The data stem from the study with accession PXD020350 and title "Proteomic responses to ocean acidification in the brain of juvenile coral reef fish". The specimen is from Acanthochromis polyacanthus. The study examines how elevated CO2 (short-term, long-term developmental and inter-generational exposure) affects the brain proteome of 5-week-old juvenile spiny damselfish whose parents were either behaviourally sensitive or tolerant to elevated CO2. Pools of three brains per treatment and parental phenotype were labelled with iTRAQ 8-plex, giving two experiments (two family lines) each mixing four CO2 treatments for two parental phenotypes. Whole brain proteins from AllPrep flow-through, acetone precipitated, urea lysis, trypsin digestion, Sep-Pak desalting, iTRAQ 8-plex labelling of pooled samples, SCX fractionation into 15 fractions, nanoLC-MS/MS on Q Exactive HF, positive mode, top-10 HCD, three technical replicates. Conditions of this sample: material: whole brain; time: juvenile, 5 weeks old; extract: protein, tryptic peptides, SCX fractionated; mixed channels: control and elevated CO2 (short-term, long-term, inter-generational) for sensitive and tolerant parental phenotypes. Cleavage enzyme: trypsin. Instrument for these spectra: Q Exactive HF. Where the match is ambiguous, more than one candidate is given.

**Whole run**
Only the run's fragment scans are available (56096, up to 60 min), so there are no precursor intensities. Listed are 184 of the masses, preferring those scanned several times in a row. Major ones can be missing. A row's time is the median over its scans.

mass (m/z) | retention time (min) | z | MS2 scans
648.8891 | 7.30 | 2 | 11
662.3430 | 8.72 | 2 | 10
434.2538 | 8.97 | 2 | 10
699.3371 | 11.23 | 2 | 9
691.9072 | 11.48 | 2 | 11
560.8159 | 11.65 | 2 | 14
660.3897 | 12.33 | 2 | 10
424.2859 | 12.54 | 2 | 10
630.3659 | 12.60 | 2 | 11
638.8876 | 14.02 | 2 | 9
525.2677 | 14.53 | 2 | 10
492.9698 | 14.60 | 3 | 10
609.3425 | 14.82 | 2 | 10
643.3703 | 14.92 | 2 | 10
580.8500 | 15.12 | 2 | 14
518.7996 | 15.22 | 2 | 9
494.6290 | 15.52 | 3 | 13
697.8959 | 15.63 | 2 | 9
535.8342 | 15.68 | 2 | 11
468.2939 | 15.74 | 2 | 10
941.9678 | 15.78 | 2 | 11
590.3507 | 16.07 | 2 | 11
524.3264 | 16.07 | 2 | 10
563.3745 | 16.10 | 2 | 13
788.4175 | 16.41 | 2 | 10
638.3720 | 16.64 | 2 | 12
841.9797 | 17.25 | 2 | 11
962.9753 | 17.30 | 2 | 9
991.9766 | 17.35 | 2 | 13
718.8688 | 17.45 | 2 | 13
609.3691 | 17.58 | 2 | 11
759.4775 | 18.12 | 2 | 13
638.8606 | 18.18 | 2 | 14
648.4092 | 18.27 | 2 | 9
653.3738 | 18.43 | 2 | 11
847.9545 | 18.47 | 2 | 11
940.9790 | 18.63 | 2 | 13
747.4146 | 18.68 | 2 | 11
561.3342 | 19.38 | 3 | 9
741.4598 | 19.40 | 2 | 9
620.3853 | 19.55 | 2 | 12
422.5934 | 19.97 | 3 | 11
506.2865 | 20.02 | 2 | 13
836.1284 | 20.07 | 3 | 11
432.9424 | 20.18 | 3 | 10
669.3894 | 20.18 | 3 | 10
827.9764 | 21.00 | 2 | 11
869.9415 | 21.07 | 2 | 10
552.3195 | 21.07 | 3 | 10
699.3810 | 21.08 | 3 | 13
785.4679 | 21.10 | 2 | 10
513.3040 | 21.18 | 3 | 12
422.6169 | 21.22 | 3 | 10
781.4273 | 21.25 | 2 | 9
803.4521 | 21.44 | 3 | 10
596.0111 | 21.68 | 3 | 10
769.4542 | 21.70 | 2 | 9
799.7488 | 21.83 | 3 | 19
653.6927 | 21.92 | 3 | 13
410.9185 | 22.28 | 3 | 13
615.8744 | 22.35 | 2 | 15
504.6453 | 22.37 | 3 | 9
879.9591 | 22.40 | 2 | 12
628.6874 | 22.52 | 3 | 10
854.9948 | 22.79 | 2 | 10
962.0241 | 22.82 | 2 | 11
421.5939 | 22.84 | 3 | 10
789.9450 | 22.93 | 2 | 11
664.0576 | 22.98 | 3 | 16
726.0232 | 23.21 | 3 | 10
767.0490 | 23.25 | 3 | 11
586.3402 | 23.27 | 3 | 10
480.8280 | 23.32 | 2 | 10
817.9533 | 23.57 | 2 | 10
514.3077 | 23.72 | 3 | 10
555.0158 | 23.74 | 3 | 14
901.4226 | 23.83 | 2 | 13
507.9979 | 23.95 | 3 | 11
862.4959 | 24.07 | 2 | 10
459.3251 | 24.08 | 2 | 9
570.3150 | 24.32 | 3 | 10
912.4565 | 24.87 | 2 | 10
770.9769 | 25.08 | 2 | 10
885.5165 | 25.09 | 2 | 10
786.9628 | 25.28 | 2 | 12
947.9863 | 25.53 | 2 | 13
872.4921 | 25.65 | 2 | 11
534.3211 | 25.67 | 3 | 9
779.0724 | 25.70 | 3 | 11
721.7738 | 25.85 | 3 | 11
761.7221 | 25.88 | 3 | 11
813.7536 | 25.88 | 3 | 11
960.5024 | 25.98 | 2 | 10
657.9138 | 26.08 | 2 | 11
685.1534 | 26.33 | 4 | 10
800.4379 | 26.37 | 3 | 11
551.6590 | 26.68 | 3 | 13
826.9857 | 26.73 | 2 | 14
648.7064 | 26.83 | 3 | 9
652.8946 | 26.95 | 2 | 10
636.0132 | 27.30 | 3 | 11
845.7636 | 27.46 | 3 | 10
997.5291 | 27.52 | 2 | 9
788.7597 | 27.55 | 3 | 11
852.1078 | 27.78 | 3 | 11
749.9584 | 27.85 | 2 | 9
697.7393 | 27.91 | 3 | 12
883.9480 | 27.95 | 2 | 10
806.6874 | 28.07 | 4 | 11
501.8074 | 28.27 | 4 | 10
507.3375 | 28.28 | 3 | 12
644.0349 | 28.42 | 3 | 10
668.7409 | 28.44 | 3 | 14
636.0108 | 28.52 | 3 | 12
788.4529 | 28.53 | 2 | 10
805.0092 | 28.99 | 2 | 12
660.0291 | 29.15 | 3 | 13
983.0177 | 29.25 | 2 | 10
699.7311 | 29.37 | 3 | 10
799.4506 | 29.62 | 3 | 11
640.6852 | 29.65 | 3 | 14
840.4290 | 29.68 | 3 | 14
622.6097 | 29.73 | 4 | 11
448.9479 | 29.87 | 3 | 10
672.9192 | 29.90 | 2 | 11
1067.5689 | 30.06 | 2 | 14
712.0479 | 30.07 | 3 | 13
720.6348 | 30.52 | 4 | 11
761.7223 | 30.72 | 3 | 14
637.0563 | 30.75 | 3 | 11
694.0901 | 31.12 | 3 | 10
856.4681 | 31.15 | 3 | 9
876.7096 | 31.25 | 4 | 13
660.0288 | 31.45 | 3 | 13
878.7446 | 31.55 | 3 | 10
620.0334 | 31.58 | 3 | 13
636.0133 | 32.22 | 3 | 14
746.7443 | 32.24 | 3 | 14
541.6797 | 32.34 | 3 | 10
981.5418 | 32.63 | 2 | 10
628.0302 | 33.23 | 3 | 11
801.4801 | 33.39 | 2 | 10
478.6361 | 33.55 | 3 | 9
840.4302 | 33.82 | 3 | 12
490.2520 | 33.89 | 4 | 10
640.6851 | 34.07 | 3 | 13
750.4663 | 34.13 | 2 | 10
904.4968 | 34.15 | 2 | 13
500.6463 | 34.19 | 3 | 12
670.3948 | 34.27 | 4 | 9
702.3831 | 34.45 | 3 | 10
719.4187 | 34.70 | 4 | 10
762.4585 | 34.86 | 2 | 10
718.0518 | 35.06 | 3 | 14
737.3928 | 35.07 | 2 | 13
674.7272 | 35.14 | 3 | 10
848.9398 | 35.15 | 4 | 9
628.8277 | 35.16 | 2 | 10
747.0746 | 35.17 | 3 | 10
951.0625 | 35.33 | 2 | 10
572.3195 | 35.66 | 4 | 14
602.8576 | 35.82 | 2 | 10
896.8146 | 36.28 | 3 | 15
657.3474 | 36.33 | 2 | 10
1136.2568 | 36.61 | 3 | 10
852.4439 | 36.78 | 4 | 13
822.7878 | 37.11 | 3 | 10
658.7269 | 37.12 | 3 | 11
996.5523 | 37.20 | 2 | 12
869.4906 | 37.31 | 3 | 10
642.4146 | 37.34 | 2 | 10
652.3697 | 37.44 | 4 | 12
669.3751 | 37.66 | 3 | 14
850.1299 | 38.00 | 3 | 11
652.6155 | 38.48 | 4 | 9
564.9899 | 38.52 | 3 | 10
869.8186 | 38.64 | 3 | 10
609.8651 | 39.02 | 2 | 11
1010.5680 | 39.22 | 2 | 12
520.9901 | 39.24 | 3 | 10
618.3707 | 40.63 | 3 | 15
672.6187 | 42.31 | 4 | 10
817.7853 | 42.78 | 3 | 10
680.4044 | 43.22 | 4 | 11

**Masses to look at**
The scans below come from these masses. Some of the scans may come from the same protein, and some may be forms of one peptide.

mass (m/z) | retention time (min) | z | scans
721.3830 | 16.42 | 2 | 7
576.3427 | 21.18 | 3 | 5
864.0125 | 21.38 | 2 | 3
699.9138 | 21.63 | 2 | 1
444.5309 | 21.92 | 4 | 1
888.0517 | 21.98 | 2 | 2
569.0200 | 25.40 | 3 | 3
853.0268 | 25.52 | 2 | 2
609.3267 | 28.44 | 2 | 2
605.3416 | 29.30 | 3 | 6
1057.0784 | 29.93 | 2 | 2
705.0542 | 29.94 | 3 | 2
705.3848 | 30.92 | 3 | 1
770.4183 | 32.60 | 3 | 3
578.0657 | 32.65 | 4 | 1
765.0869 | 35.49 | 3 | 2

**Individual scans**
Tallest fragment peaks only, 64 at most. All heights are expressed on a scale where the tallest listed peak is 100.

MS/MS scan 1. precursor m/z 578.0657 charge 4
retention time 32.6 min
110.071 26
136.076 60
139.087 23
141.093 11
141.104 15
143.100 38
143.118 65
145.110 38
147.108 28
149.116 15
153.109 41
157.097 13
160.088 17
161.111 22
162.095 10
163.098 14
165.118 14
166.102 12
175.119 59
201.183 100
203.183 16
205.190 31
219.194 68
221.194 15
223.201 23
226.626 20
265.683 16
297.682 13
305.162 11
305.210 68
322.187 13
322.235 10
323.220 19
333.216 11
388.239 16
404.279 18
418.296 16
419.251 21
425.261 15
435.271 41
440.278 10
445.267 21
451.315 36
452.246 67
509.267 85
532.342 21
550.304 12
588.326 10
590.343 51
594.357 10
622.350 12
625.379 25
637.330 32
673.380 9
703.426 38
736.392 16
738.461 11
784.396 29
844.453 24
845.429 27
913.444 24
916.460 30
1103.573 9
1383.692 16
Peak identities:
175.119: y(1)
305.162: y(2)-NH3
305.210: intact tag
322.187: y(2)
435.271: y(3)
452.246: b(1)
509.267: b(2)
550.304: y(4)
594.357: a(3)
622.350: b(3)
637.330: y(5)
673.380: y(8)(2+)
736.392: b(5)
784.396: y(6)
844.453: y(12)(2+)
913.444: y(7)
Rank 1: [iTRAQ8plex]-M[Oxidation]GIGGLDK[iTRAQ8plex]EFSDIFR
Estimated confidence: firm
Alternative assignments: n/a
Probable co-eluting peptide: [iTRAQ8plex]-VADLIAGAEYHLR, charge 3, m/z 577.99; its peaks: y(3) 425.261, y(4) 588.326, b(3) 590.343, b(4) 703.426, y(7) 845.429, y(8) 916.460

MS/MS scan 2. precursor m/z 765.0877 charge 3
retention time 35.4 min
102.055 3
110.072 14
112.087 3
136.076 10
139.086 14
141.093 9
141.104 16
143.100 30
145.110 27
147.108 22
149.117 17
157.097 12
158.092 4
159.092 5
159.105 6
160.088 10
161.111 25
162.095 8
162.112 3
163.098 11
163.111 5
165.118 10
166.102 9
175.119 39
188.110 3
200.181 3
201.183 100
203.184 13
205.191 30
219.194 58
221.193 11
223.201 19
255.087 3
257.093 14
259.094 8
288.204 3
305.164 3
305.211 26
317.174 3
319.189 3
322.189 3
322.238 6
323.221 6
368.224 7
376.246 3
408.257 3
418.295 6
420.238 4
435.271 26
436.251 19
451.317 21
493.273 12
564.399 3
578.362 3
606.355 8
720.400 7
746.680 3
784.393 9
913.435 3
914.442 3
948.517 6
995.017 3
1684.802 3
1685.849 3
Relative to scan 1, the neutral mass is about 15.99 Da lighter. The peaks in common include that scan's y(1), y(2), y(3), y(6) and y(7). Moved by the same mass: scan 1's b(1) to 436.251, b(2) to 493.273, b(3) to 606.355, b(5) to 720.400.
Peak identities:
102.055: immonium E
112.087: immonium R-NH3
158.092: y(1)-NH3
175.119: y(1)
305.164: y(2)-NH3
305.211: intact tag
322.189: y(2)
408.257: a(1)
435.271: y(3)
436.251: b(1)
493.273: b(2)
578.362: a(3)
606.355: b(3)
720.400: b(5)
784.393: y(6)
913.435: y(7)
914.442: y(7) isotope
948.517: b(7)
Rank 1: [iTRAQ8plex]-MGIGGLDK[iTRAQ8plex]EFSDIFR
Estimated confidence: firm
Alternative assignments: n/a

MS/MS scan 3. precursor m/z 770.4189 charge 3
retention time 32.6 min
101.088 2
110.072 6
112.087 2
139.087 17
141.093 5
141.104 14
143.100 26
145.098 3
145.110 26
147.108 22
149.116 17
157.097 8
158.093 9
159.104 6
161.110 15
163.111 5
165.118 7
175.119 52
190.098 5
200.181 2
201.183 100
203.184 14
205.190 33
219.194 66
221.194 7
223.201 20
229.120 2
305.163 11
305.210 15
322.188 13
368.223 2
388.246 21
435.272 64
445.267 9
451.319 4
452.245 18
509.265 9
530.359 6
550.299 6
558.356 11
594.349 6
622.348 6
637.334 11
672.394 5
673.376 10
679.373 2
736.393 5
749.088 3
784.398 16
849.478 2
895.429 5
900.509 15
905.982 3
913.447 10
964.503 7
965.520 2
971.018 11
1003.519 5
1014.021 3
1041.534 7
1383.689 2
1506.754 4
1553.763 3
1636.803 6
The same neutral mass as scan 1, at another charge and at about the same time. The peaks in common include that scan's y(1), y(2), y(3), y(4), y(5), y(6), y(7) and y(8)(2+).
Peak identities:
112.087: immonium R-NH3
158.093: y(1)-NH3
175.119: y(1)
305.163: y(2)-NH3
305.210: intact tag
322.188: y(2)
435.272: y(3)
452.245: b(1)
509.265: b(2)
550.299: y(4)
558.356: b(3)-CH4SO
594.349: a(3)
622.348: b(3)
637.334: y(5)
672.394: b(5)-CH4SO
673.376: y(8)(2+)
679.373: b(4)
736.393: b(5)
749.088: precursor-CH4SO(3+)
784.398: y(6)
849.478: b(6)
895.429: y(7)-H2O
900.509: b(7)-CH4SO
913.447: y(7)
964.503: b(7)
Rank 1: [iTRAQ8plex]-M[Oxidation]GIGGLDK[iTRAQ8plex]EFSDIFR
Estimated confidence: firm
Alternative assignments: n/a

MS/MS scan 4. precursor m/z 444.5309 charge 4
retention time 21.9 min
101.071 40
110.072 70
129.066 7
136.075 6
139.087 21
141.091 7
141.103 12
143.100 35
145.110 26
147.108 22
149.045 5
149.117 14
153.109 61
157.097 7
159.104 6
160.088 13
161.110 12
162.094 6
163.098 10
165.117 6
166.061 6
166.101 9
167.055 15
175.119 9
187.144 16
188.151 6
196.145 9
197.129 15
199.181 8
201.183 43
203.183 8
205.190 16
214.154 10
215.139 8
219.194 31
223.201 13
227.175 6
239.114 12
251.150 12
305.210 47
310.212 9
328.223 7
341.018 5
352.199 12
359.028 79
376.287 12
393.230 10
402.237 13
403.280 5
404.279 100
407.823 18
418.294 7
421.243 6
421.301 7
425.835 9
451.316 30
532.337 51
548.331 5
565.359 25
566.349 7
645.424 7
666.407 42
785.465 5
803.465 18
Peak identities:
101.071: immonium Q
110.072: immonium H
305.210: intact tag
310.212: ILT-H2O internal
328.223: ILT internal
352.199: TIH internal
376.287: a(1)
393.230: y(4)-H2O(2+)
402.237: y(4)(2+)
404.279: b(1)
451.316: y(1)
532.337: b(2)
548.331: y(2)-NH3
565.359: y(2)
645.424: b(3)
666.407: y(3)
803.465: y(4)
Rank 1: [iTRAQ8plex]-VQILTIHTNK[iTRAQ8plex]
Estimated confidence: firm
Alternative assignments: n/a

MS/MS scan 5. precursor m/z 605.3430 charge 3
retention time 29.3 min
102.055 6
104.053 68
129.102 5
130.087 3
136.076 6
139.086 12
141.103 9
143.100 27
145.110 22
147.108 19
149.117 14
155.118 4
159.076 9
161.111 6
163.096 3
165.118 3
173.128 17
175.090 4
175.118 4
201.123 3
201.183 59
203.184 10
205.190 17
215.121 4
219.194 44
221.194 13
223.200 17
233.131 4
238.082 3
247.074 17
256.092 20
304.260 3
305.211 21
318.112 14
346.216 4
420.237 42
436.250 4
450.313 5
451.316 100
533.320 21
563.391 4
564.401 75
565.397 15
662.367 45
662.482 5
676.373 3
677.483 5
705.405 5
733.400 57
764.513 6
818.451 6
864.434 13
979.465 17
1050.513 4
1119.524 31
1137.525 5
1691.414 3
Peak identities:
102.055: immonium E
104.053: immonium M
159.076: AS internal
173.128: SI-CO internal
201.123: SI internal
247.074: MD internal
305.211: intact tag
318.112: AMD internal
420.237: b(1)
451.316: y(1)
533.320: b(2)
564.401: y(2)
662.367: b(3)
677.483: y(3)
705.405: a(4)
733.400: b(4)
764.513: y(4)
864.434: b(5)
979.465: b(6)
1050.513: b(7)
1119.524: b(8)-H2O
1137.525: b(8)
Rank 1: [iTRAQ8plex]-DIEAMDASILK[iTRAQ8plex]
Estimated confidence: firm
Alternative assignments: n/a

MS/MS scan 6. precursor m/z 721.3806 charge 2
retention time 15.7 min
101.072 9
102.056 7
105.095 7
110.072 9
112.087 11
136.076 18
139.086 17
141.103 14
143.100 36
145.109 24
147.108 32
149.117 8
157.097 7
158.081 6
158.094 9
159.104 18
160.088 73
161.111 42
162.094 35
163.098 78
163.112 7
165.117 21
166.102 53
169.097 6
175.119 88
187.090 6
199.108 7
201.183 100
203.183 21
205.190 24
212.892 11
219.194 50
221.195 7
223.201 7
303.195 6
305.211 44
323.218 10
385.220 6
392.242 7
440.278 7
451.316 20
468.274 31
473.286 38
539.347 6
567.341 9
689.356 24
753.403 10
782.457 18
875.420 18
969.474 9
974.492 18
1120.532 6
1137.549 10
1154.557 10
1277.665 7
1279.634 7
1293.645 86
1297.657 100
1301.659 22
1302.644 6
Peak identities:
102.056: immonium E
112.087: immonium R-NH3
136.076: immonium Y
158.094: y(1)-NH3
175.119: y(1)
305.211: intact tag
385.220: y(3)-NH3
440.278: a(1)
468.274: b(1)
473.286: y(4)
539.347: a(2)
567.341: b(2)
689.356: y(6)
753.403: b(4)
875.420: y(8)
969.474: b(6)
974.492: y(9)
1137.549: b(8)-NH3
1154.557: b(8)
Rank 1: [iTRAQ8plex]-YVGESEANIR
Estimated confidence: firm
Alternative assignments: n/a

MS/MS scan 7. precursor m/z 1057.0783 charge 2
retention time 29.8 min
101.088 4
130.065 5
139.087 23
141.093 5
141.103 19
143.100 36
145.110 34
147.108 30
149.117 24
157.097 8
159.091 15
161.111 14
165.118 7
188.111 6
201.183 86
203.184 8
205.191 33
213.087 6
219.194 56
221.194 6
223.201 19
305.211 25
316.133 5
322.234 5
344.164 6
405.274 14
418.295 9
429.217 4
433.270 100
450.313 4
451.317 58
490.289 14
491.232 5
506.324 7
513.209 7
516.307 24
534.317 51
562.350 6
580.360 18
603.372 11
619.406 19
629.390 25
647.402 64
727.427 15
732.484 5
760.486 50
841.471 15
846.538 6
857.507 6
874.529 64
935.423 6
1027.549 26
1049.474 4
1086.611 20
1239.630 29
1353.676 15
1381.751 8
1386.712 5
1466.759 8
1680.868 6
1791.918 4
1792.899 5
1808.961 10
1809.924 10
Peak identities:
159.091: immonium W
213.087: PD internal
305.211: intact tag
405.274: a(1)
433.270: b(1)
451.317: y(1)
506.324: a(2)
513.209: NPDW internal
516.307: b(2)-H2O
534.317: b(2)
562.350: y(2)-H2O
580.360: y(2)
619.406: a(3)
629.390: b(3)-H2O
647.402: b(3)
727.427: y(3)
760.486: b(4)
841.471: y(4)
846.538: a(5)
857.507: b(5)-NH3
874.529: b(5)
1027.549: y(5)
1086.611: b(7)
1239.630: y(7)
1353.676: y(8)
1466.759: y(9)
Rank 1: [iTRAQ8plex]-QTIINPDWNFEK[iTRAQ8plex]
Estimated confidence: firm
Alternative assignments: n/a

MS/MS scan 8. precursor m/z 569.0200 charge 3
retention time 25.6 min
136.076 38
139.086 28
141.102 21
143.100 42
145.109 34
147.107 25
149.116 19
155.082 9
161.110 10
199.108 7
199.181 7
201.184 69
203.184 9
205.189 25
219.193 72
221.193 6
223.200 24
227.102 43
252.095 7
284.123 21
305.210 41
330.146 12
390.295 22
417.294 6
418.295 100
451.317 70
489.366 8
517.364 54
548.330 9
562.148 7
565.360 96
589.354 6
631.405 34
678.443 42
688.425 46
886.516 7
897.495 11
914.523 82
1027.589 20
Peak identities:
155.082: GP internal
199.108: PE-CO internal
227.102: PE internal
284.123: GPE internal
305.210: intact tag
418.295: b(1)
451.317: y(1)
489.366: a(2)
517.364: b(2)
548.330: y(2)-NH3
565.360: y(2)
631.405: b(3)
678.443: y(3)
688.425: b(4)
897.495: b(6)-NH3
914.523: b(6)
Rank 1: [iTRAQ8plex]-IVNGPEILNK[iTRAQ8plex]
Estimated confidence: firm
Alternative assignments: n/a

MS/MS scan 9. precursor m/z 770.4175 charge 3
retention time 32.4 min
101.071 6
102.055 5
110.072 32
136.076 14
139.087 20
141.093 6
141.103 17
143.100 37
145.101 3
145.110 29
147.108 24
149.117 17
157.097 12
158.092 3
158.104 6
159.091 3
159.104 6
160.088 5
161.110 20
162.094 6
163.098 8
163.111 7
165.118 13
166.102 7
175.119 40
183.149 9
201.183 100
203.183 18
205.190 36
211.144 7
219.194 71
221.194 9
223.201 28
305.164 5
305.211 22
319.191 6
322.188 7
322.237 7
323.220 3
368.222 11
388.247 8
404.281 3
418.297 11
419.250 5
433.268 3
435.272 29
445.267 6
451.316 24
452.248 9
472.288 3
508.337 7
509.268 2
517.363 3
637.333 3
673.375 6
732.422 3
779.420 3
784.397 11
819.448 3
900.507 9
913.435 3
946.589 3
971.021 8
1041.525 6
The same neutral mass as scan 1, at another charge and at about the same time. Shared peaks include that scan's b(2), y(1), y(2), y(3), y(5), y(6), y(7) and y(8)(2+).
Peak identities:
102.055: immonium E
158.092: y(1)-NH3
175.119: y(1)
305.164: y(2)-NH3
305.211: intact tag
322.188: y(2)
435.272: y(3)
452.248: b(1)
509.268: b(2)
637.333: y(5)
673.375: y(8)(2+)
784.397: y(6)
900.507: b(7)-CH4SO
913.435: y(7)
Rank 1: [iTRAQ8plex]-M[Oxidation]GIGGLDK[iTRAQ8plex]EFSDIFR
Estimated confidence: good
Alternative assignments: n/a

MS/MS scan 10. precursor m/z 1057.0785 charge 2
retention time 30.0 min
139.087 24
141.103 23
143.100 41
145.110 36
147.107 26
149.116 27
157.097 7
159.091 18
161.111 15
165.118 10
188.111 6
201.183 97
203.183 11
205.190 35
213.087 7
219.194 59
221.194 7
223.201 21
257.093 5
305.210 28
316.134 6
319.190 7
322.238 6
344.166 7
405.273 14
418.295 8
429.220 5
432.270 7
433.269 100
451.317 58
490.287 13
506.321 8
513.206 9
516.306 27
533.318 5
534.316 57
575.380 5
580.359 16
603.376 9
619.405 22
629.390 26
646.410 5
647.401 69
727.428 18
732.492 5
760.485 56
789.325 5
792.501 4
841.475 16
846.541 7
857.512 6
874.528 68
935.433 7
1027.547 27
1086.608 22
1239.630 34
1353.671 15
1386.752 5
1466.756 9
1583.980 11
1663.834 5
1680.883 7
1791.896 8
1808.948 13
Same precursor as scan 7 and at about the same time. Recurring here: scan 7's y(1), y(2), y(3), y(4), y(5), y(7), y(8) and y(9).
Peak identities:
159.091: immonium W
213.087: PD internal
305.210: intact tag
405.273: a(1)
433.269: b(1)
451.317: y(1)
506.321: a(2)
513.206: NPDW internal
516.306: b(2)-H2O
534.316: b(2)
580.359: y(2)
619.405: a(3)
629.390: b(3)-H2O
647.401: b(3)
727.428: y(3)
732.492: a(4)
760.485: b(4)
841.475: y(4)
874.528: b(5)
1027.547: y(5)
1086.608: b(7)
1239.630: y(7)
1353.671: y(8)
1466.756: y(9)
1680.883: y(11)
Rank 1: [iTRAQ8plex]-QTIINPDWNFEK[iTRAQ8plex]
Estimated confidence: firm
Alternative assignments: n/a

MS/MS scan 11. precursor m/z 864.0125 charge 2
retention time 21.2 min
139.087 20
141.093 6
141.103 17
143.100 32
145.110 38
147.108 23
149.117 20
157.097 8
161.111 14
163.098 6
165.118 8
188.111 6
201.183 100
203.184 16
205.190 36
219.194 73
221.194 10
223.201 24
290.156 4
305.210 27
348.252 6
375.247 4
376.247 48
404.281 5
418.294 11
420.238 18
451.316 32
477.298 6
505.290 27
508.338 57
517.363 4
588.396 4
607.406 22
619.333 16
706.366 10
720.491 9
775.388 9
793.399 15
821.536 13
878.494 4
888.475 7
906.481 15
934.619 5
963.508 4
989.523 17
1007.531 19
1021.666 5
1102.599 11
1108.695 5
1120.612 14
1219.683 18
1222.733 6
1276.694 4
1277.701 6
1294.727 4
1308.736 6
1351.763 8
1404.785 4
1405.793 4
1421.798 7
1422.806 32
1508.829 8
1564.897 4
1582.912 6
Peak identities:
305.210: intact tag
348.252: a(1)
376.247: b(1)
451.316: y(1)
477.298: a(2)
505.290: b(2)
508.338: y(2)
607.406: y(3)
619.333: b(3)
706.366: b(4)
720.491: y(4)
775.388: b(5)-H2O
793.399: b(5)
821.536: y(5)
888.475: b(6)-H2O
906.481: b(6)
934.619: y(6)
989.523: b(7)-H2O
1007.531: b(7)
1021.666: y(7)
1102.599: b(8)-H2O
1108.695: y(8)
1120.612: b(8)
1219.683: b(9)
1222.733: y(9)
1276.694: b(10)
1277.701: b(10) isotope
1351.763: y(10)
Rank 1: [iTRAQ8plex]-AENSSLTLVGK[iTRAQ8plex]
Estimated confidence: firm
Alternative assignments: n/a

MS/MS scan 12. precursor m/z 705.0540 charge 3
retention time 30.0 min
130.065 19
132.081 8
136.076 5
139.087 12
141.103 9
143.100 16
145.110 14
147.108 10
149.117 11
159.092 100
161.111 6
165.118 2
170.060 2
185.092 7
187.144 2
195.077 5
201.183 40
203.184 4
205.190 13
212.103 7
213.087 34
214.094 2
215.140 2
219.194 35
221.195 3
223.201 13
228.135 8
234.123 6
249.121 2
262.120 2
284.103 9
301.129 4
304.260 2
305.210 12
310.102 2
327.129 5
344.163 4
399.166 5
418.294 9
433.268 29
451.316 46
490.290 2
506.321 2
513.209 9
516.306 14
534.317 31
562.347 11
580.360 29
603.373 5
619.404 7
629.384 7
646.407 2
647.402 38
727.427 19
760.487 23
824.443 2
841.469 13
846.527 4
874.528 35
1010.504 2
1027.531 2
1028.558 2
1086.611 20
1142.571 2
Same neutral mass as scan 7, at another charge and at about the same time. Recurring here: scan 7's b(3), b(4), b(5), b(7), y(1), y(2), y(3) and y(4).
Peak identities:
159.092: immonium W
185.092: PD-CO internal
187.144: TI-CO internal
212.103: NP internal
213.087: PD internal
215.140: TI internal
228.135: IN internal
234.123: NF-CO internal
262.120: NF internal
301.129: WN internal
305.210: intact tag
327.129: NPD internal
399.166: PDW internal
433.268: b(1)
451.316: y(1)
506.321: a(2)
513.209: NPDW internal
516.306: b(2)-H2O
534.317: b(2)
562.347: y(2)-H2O
580.360: y(2)
619.404: a(3)
629.384: b(3)-H2O
647.402: b(3)
727.427: y(3)
760.487: b(4)
824.443: y(4)-NH3
841.469: y(4)
846.527: a(5)
874.528: b(5)
1086.611: b(7)
1142.571: y(6)
Rank 1: [iTRAQ8plex]-QTIINPDWNFEK[iTRAQ8plex]
Estimated confidence: firm
Alternative assignments: n/a

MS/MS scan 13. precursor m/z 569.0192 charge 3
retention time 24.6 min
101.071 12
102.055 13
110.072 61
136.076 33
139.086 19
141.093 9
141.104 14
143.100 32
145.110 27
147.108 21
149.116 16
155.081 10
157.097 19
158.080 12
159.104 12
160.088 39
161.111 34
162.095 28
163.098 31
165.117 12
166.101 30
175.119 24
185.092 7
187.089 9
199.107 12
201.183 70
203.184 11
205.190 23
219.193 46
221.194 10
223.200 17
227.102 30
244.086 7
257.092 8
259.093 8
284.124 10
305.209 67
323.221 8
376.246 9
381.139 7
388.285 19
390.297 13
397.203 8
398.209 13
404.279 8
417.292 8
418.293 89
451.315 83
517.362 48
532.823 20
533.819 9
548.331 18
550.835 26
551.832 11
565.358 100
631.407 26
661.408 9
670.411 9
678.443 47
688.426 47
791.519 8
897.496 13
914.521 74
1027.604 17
The same precursor as scan 8. The peaks in common include scan 8's b(1), b(2), b(3), b(4), b(6), y(1), y(2) and y(3).
Peak identities:
102.055: immonium E
284.124: GPE internal
305.209: intact tag
390.297: a(1)
397.203: GPEI internal
418.293: b(1)
451.315: y(1)
517.362: b(2)
548.331: y(2)-NH3
565.358: y(2)
631.407: b(3)
661.408: y(3)-NH3
670.411: b(4)-H2O
678.443: y(3)
688.426: b(4)
791.519: y(4)
897.496: b(6)-NH3
914.521: b(6)
1027.604: b(7)
Rank 1: [iTRAQ8plex]-IVNGPEILNK[iTRAQ8plex]
Estimated confidence: firm
Alternative assignments: n/a

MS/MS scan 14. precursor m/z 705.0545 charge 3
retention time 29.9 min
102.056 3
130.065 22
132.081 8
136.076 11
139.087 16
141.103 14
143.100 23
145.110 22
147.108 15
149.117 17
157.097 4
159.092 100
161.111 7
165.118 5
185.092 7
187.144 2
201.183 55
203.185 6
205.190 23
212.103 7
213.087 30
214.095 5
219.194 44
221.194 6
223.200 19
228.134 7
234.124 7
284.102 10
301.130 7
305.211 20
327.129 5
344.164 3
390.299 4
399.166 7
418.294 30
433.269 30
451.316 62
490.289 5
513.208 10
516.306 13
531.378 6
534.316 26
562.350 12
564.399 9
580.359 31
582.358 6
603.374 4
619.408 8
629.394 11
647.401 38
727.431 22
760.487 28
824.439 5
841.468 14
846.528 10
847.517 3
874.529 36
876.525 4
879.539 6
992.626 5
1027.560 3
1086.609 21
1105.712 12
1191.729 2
The same neutral mass as scan 7, at another charge and at about the same time. Shared peaks include that scan's b(4), b(5), b(7), y(1), y(2), y(3), y(4) and y(5).
Peak identities:
102.056: immonium E
159.092: immonium W
185.092: PD-CO internal
212.103: NP internal
213.087: PD internal
228.134: IN internal
301.130: WN internal
305.211: intact tag
327.129: NPD internal
399.166: PDW internal
433.269: b(1)
451.316: y(1)
513.208: NPDW internal
516.306: b(2)-H2O
534.316: b(2)
562.350: y(2)-H2O
580.359: y(2)
619.408: a(3)
629.394: b(3)-H2O
647.401: b(3)
727.431: y(3)
760.487: b(4)
824.439: y(4)-NH3
841.468: y(4)
846.528: a(5)
874.529: b(5)
1027.560: y(5)
1086.609: b(7)
Rank 1: [iTRAQ8plex]-QTIINPDWNFEK[iTRAQ8plex]
Estimated confidence: firm
Alternative assignments: n/a

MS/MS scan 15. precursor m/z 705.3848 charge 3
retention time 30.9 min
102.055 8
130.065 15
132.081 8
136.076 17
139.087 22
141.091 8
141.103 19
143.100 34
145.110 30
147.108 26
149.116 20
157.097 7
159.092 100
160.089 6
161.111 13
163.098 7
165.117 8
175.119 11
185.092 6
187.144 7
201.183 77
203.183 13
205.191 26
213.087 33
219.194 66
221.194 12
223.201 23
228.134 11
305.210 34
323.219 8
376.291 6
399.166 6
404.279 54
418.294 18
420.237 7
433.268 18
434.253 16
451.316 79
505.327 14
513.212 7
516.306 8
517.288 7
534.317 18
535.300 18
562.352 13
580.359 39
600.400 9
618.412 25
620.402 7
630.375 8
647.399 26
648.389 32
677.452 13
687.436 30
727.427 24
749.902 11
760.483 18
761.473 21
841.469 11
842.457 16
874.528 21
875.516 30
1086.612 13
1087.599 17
Peak identities:
102.055: immonium E
159.092: immonium W
305.210: intact tag
399.166: PDW internal
433.268: b(1)
451.316: y(1)
516.306: b(2)-H2O
517.288: b(2)-NH3
534.317: b(2)
562.352: y(2)-H2O
580.359: y(2)
630.375: b(3)-NH3
647.399: b(3)
727.427: y(3)
760.483: b(4)
842.457: y(4)
874.528: b(5)
1086.612: b(7)
Rank 1: [iTRAQ8plex]-QTIINPDWN[Deamidated]FEK[iTRAQ8plex]
Estimated confidence: speculative
Alternative assignments: [iTRAQ8plex]-QTIIN[Deamidated]PDWNFEK[iTRAQ8plex] (speculative); [iTRAQ8plex]-QTIINPDWNFEK[iTRAQ8plex] selected as M+1 (speculative)

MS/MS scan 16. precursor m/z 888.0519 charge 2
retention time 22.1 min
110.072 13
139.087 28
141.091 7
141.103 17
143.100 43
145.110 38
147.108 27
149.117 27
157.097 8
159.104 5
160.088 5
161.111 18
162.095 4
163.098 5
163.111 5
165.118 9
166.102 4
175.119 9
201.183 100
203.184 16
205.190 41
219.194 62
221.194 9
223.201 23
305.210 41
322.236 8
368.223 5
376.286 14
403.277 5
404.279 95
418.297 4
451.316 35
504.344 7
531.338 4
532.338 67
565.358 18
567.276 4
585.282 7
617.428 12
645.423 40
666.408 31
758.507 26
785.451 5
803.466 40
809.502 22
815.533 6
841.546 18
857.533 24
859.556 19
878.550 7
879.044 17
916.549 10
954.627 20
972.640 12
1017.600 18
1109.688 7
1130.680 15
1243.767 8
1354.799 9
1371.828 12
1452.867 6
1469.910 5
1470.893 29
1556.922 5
The same neutral mass as scan 4, in a different charge state and at about the same time. Shared peaks include scan 4's b(1), b(2), b(3), y(1), y(2), y(3) and y(4).
Peak identities:
110.072: immonium H
305.210: intact tag
376.286: a(1)
404.279: b(1)
451.316: y(1)
504.344: a(2)
532.338: b(2)
565.358: y(2)
617.428: a(3)
645.423: b(3)
666.408: y(3)
758.507: b(4)
785.451: y(4)-H2O
803.466: y(4)
841.546: b(5)-H2O
859.556: b(5)
879.044: precursor-H2O(2+)
916.549: y(5)
954.627: b(6)-H2O
972.640: b(6)
1017.600: y(6)
1109.688: b(7)
1130.680: y(7)
1243.767: y(8)
1354.799: y(9)-NH3
1371.828: y(9)
Rank 1: [iTRAQ8plex]-VQILTIHTNK[iTRAQ8plex]
Estimated confidence: firm
Alternative assignments: n/a

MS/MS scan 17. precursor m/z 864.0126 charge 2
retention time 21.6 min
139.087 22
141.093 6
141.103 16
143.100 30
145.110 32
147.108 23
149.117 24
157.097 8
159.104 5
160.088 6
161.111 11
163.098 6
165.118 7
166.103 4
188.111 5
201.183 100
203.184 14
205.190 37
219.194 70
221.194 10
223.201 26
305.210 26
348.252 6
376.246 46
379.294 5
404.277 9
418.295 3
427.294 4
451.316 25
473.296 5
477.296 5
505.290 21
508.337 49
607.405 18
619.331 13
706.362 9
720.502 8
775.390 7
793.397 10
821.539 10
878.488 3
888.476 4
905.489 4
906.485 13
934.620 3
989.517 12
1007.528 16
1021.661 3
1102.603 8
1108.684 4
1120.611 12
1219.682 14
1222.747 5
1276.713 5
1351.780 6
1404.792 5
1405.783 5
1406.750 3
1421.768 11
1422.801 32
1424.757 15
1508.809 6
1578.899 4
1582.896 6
Same precursor as scan 11 and at about the same time. Shared peaks include scan 11's y(1), y(2), y(3), y(5), y(6), y(7), y(8) and y(10).
Peak identities:
305.210: intact tag
348.252: a(1)
376.246: b(1)
451.316: y(1)
477.296: a(2)
505.290: b(2)
508.337: y(2)
607.405: y(3)
619.331: b(3)
706.362: b(4)
775.390: b(5)-H2O
793.397: b(5)
821.539: y(5)
878.488: a(6)
888.476: b(6)-H2O
906.485: b(6)
934.620: y(6)
989.517: b(7)-H2O
1007.528: b(7)
1021.661: y(7)
1102.603: b(8)-H2O
1108.684: y(8)
1120.611: b(8)
1219.682: b(9)
1276.713: b(10)
1351.780: y(10)
Rank 1: [iTRAQ8plex]-AENSSLTLVGK[iTRAQ8plex]
Estimated confidence: firm
Alternative assignments: n/a

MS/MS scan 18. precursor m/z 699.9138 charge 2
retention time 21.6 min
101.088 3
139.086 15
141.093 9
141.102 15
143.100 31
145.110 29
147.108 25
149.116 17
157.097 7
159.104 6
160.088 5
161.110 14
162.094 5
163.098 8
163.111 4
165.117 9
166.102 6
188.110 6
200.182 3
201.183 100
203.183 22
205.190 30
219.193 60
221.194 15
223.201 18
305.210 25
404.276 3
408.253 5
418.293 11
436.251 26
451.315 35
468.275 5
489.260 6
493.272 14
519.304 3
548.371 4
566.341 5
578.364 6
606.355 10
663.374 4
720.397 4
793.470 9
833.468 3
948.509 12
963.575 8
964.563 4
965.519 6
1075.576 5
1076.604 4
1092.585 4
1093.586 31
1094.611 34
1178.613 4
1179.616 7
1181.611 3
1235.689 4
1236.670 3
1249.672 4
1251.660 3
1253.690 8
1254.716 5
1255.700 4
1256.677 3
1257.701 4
Against scan 2, this peptide measures about 894.43 Da lighter. Recurring here: that scan's b(1), b(2), b(3), b(5) and b(7).
Peak identities:
305.210: intact tag
408.253: a(1)
436.251: b(1)
451.315: y(1)
493.272: b(2)
566.341: y(2)
578.364: a(3)
606.355: b(3)
663.374: b(4)
720.397: b(5)
793.470: y(5)
948.509: b(7)
963.575: y(7)
Rank 1: [iTRAQ8plex]-MGIGGLDK[iTRAQ8plex]
Estimated confidence: firm
Alternative assignments: n/a

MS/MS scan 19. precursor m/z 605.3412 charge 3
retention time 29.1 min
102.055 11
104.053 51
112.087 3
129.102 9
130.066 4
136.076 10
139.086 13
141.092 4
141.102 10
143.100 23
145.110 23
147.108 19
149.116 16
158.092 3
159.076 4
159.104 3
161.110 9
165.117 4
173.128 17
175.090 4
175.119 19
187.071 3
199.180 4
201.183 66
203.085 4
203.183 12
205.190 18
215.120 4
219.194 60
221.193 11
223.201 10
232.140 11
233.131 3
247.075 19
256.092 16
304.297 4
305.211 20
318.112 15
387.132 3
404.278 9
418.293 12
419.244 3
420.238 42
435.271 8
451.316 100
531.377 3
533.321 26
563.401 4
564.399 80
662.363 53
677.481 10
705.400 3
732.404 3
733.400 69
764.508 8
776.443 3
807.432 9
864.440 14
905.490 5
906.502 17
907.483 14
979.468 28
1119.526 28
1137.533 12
Same precursor as scan 5 and at about the same time. The peaks in common include that scan's b(4), b(5), b(6), b(8), y(1), y(2), y(3) and y(4).
Peak identities:
102.055: immonium E
104.053: immonium M
159.076: AS internal
175.090: AM-CO internal
187.071: DA internal
203.085: AM internal
247.075: MD internal
305.211: intact tag
318.112: AMD internal
420.238: b(1)
451.316: y(1)
533.321: b(2)
564.399: y(2)
662.363: b(3)
677.481: y(3)
705.400: a(4)
733.400: b(4)
764.508: y(4)
864.440: b(5)
979.468: b(6)
1119.526: b(8)-H2O
1137.533: b(8)
Rank 1: [iTRAQ8plex]-DIEAMDASILK[iTRAQ8plex]
Estimated confidence: firm
Alternative assignments: n/a

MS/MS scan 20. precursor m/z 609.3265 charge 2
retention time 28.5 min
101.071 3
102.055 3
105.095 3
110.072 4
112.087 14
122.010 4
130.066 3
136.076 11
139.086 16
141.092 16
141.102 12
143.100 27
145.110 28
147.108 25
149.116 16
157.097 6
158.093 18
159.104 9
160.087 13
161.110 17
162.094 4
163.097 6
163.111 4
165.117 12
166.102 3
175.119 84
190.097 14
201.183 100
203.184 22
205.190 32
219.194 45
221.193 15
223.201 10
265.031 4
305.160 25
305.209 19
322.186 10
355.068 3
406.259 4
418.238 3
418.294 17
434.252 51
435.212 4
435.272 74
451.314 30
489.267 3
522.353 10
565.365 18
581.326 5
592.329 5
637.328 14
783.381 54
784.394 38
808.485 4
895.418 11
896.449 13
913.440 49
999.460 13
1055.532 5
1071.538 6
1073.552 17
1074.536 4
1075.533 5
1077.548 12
Relative to scan 2, this peptide measures about 1075.60 Da lighter. The peaks in common include scan 2's y(1), y(2), y(3) and y(6).
Peak identities:
102.055: immonium E
112.087: immonium R-NH3
158.093: y(1)-NH3
175.119: y(1)
305.160: y(2)-NH3
322.186: y(2)
406.259: a(1)
418.238: y(3)-NH3
434.252: b(1)
435.272: y(3)
581.326: b(2)
637.328: y(5)
783.381: b(4)
784.394: y(6)
Rank 1: [iTRAQ8plex]-EFSDIFR
Estimated confidence: firm
Alternative assignments: n/a

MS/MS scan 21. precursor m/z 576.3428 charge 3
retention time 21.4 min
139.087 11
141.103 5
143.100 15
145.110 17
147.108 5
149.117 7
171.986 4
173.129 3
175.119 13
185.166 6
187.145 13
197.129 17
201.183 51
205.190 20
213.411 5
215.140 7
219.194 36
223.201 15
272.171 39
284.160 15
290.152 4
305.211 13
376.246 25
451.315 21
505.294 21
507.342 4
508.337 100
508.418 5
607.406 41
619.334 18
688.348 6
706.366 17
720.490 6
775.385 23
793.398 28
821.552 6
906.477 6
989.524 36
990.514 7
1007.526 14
The same neutral mass as scan 11, in a different charge state and at about the same time. Recurring here: that scan's b(5), b(6), b(7), y(1), y(2), y(3), y(4) and y(5).
Peak identities:
187.145: LT-CO internal
197.129: LT-H2O internal
215.140: LT internal
305.211: intact tag
376.246: b(1)
451.315: y(1)
505.294: b(2)
508.337: y(2)
607.406: y(3)
619.334: b(3)
688.348: b(4)-H2O
706.366: b(4)
720.490: y(4)
775.385: b(5)-H2O
793.398: b(5)
821.552: y(5)
906.477: b(6)
989.524: b(7)-H2O
990.514: b(7)-NH3
1007.526: b(7)
Rank 1: [iTRAQ8plex]-AENSSLTLVGK[iTRAQ8plex]
Estimated confidence: firm
Alternative assignments: n/a

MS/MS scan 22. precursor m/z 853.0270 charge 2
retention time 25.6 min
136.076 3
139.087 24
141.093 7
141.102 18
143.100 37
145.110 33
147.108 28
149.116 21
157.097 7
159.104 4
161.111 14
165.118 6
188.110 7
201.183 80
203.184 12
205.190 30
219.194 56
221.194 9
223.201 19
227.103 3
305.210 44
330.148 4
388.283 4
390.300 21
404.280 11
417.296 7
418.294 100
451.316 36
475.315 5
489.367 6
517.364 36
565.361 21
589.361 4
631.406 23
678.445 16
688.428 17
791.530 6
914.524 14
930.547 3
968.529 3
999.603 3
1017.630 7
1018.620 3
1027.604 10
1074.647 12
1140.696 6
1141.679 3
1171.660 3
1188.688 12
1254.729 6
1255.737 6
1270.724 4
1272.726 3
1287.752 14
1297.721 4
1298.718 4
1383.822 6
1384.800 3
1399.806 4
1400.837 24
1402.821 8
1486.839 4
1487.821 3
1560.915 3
Same neutral mass as scan 8, at another charge and at about the same time. The peaks in common include scan 8's b(1), b(2), b(3), b(4), b(6), y(1), y(2) and y(3).
Peak identities:
305.210: intact tag
390.300: a(1)
418.294: b(1)
451.316: y(1)
489.367: a(2)
517.364: b(2)
565.361: y(2)
631.406: b(3)
678.445: y(3)
688.428: b(4)
791.530: y(4)
914.524: b(6)
999.603: y(6)-H2O
1017.630: y(6)
1027.604: b(7)
1074.647: y(7)
1140.696: b(8)
1171.660: y(8)-NH3
1188.688: y(8)
1254.729: b(9)
1255.737: b(9) isotope
1270.724: y(9)-NH3
1287.752: y(9)
Rank 1: [iTRAQ8plex]-IVNGPEILNK[iTRAQ8plex]
Estimated confidence: firm
Alternative assignments: n/a

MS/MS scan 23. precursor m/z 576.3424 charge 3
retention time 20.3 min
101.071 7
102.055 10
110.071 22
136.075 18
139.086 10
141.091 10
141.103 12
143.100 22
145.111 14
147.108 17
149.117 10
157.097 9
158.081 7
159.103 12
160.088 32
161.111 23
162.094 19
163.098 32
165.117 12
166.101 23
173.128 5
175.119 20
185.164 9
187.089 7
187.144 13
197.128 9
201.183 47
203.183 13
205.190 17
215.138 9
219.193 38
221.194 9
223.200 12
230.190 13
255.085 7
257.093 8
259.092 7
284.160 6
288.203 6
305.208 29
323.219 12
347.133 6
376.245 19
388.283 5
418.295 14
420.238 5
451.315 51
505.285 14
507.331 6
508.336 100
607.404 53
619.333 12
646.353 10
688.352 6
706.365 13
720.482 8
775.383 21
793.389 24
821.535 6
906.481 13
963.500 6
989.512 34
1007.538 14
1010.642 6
The same precursor as scan 21. Recurring here: scan 21's b(5), b(6), b(7), y(1), y(2), y(3), y(4) and y(5).
Peak identities:
102.055: immonium E
305.208: intact tag
376.245: b(1)
451.315: y(1)
505.285: b(2)
508.336: y(2)
607.404: y(3)
619.333: b(3)
688.352: b(4)-H2O
706.365: b(4)
720.482: y(4)
775.383: b(5)-H2O
793.389: b(5)
821.535: y(5)
906.481: b(6)
989.512: b(7)-H2O
1007.538: b(7)
Rank 1: [iTRAQ8plex]-AENSSLTLVGK[iTRAQ8plex]
Estimated confidence: firm
Alternative assignments: n/a

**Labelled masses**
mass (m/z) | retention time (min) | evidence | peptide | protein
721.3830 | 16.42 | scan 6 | [iTRAQ8plex]-YVGESEANIR | Vesicle-fusing ATPase (A0A3Q1GQH4)
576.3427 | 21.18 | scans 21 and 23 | [iTRAQ8plex]-AENSSLTLVGK[iTRAQ8plex] | Vesicle-fusing ATPase (A0A3Q1GQH4)
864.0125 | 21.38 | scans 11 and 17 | [iTRAQ8plex]-AENSSLTLVGK[iTRAQ8plex] | Vesicle-fusing ATPase (A0A3Q1GQH4)
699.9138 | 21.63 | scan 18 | [iTRAQ8plex]-MGIGGLDK[iTRAQ8plex] | Vesicle-fusing ATPase (A0A3Q1GQH4)
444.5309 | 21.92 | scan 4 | [iTRAQ8plex]-VQILTIHTNK[iTRAQ8plex] | Vesicle-fusing ATPase (A0A3Q1GQH4)
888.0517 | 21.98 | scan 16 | [iTRAQ8plex]-VQILTIHTNK[iTRAQ8plex] | Vesicle-fusing ATPase (A0A3Q1GQH4)
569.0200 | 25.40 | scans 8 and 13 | [iTRAQ8plex]-IVNGPEILNK[iTRAQ8plex] | Vesicle-fusing ATPase (A0A3Q1GQH4)
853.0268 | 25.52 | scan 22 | [iTRAQ8plex]-IVNGPEILNK[iTRAQ8plex] | Vesicle-fusing ATPase (A0A3Q1GQH4)
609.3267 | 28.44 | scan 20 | [iTRAQ8plex]-EFSDIFR | Vesicle-fusing ATPase (A0A3Q1GQH4)
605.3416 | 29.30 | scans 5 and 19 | [iTRAQ8plex]-DIEAMDASILK[iTRAQ8plex] | Vesicle-fusing ATPase (A0A3Q1GQH4)
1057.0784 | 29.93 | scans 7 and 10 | [iTRAQ8plex]-QTIINPDWNFEK[iTRAQ8plex] | Vesicle-fusing ATPase (A0A3Q1GQH4)
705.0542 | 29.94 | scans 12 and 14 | [iTRAQ8plex]-QTIINPDWNFEK[iTRAQ8plex] | Vesicle-fusing ATPase (A0A3Q1GQH4)
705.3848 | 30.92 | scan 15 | [iTRAQ8plex]-QTIINPDWN[Deamidated]FEK[iTRAQ8plex] (modification uncertain) | Vesicle-fusing ATPase (A0A3Q1GQH4)
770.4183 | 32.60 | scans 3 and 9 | [iTRAQ8plex]-M[Oxidation]GIGGLDK[iTRAQ8plex]EFSDIFR | Vesicle-fusing ATPase (A0A3Q1GQH4)
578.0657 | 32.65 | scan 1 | [iTRAQ8plex]-M[Oxidation]GIGGLDK[iTRAQ8plex]EFSDIFR | Vesicle-fusing ATPase (A0A3Q1GQH4)
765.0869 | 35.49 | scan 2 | [iTRAQ8plex]-MGIGGLDK[iTRAQ8plex]EFSDIFR | Vesicle-fusing ATPase (A0A3Q1GQH4)

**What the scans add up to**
- Scans 1, 2, 3, 4, 5, 6, 7, 8, 9, 10, 11, 12, 13, 14, 15, 16, 17, 18, 19, 20, 21, 22 and 23: 9 peptides of Vesicle-fusing ATPase (A0A3Q1GQH4). These scans cover residues 157-167, 194-204, 212-238, 290-309 and 410-419 of its 750 residues.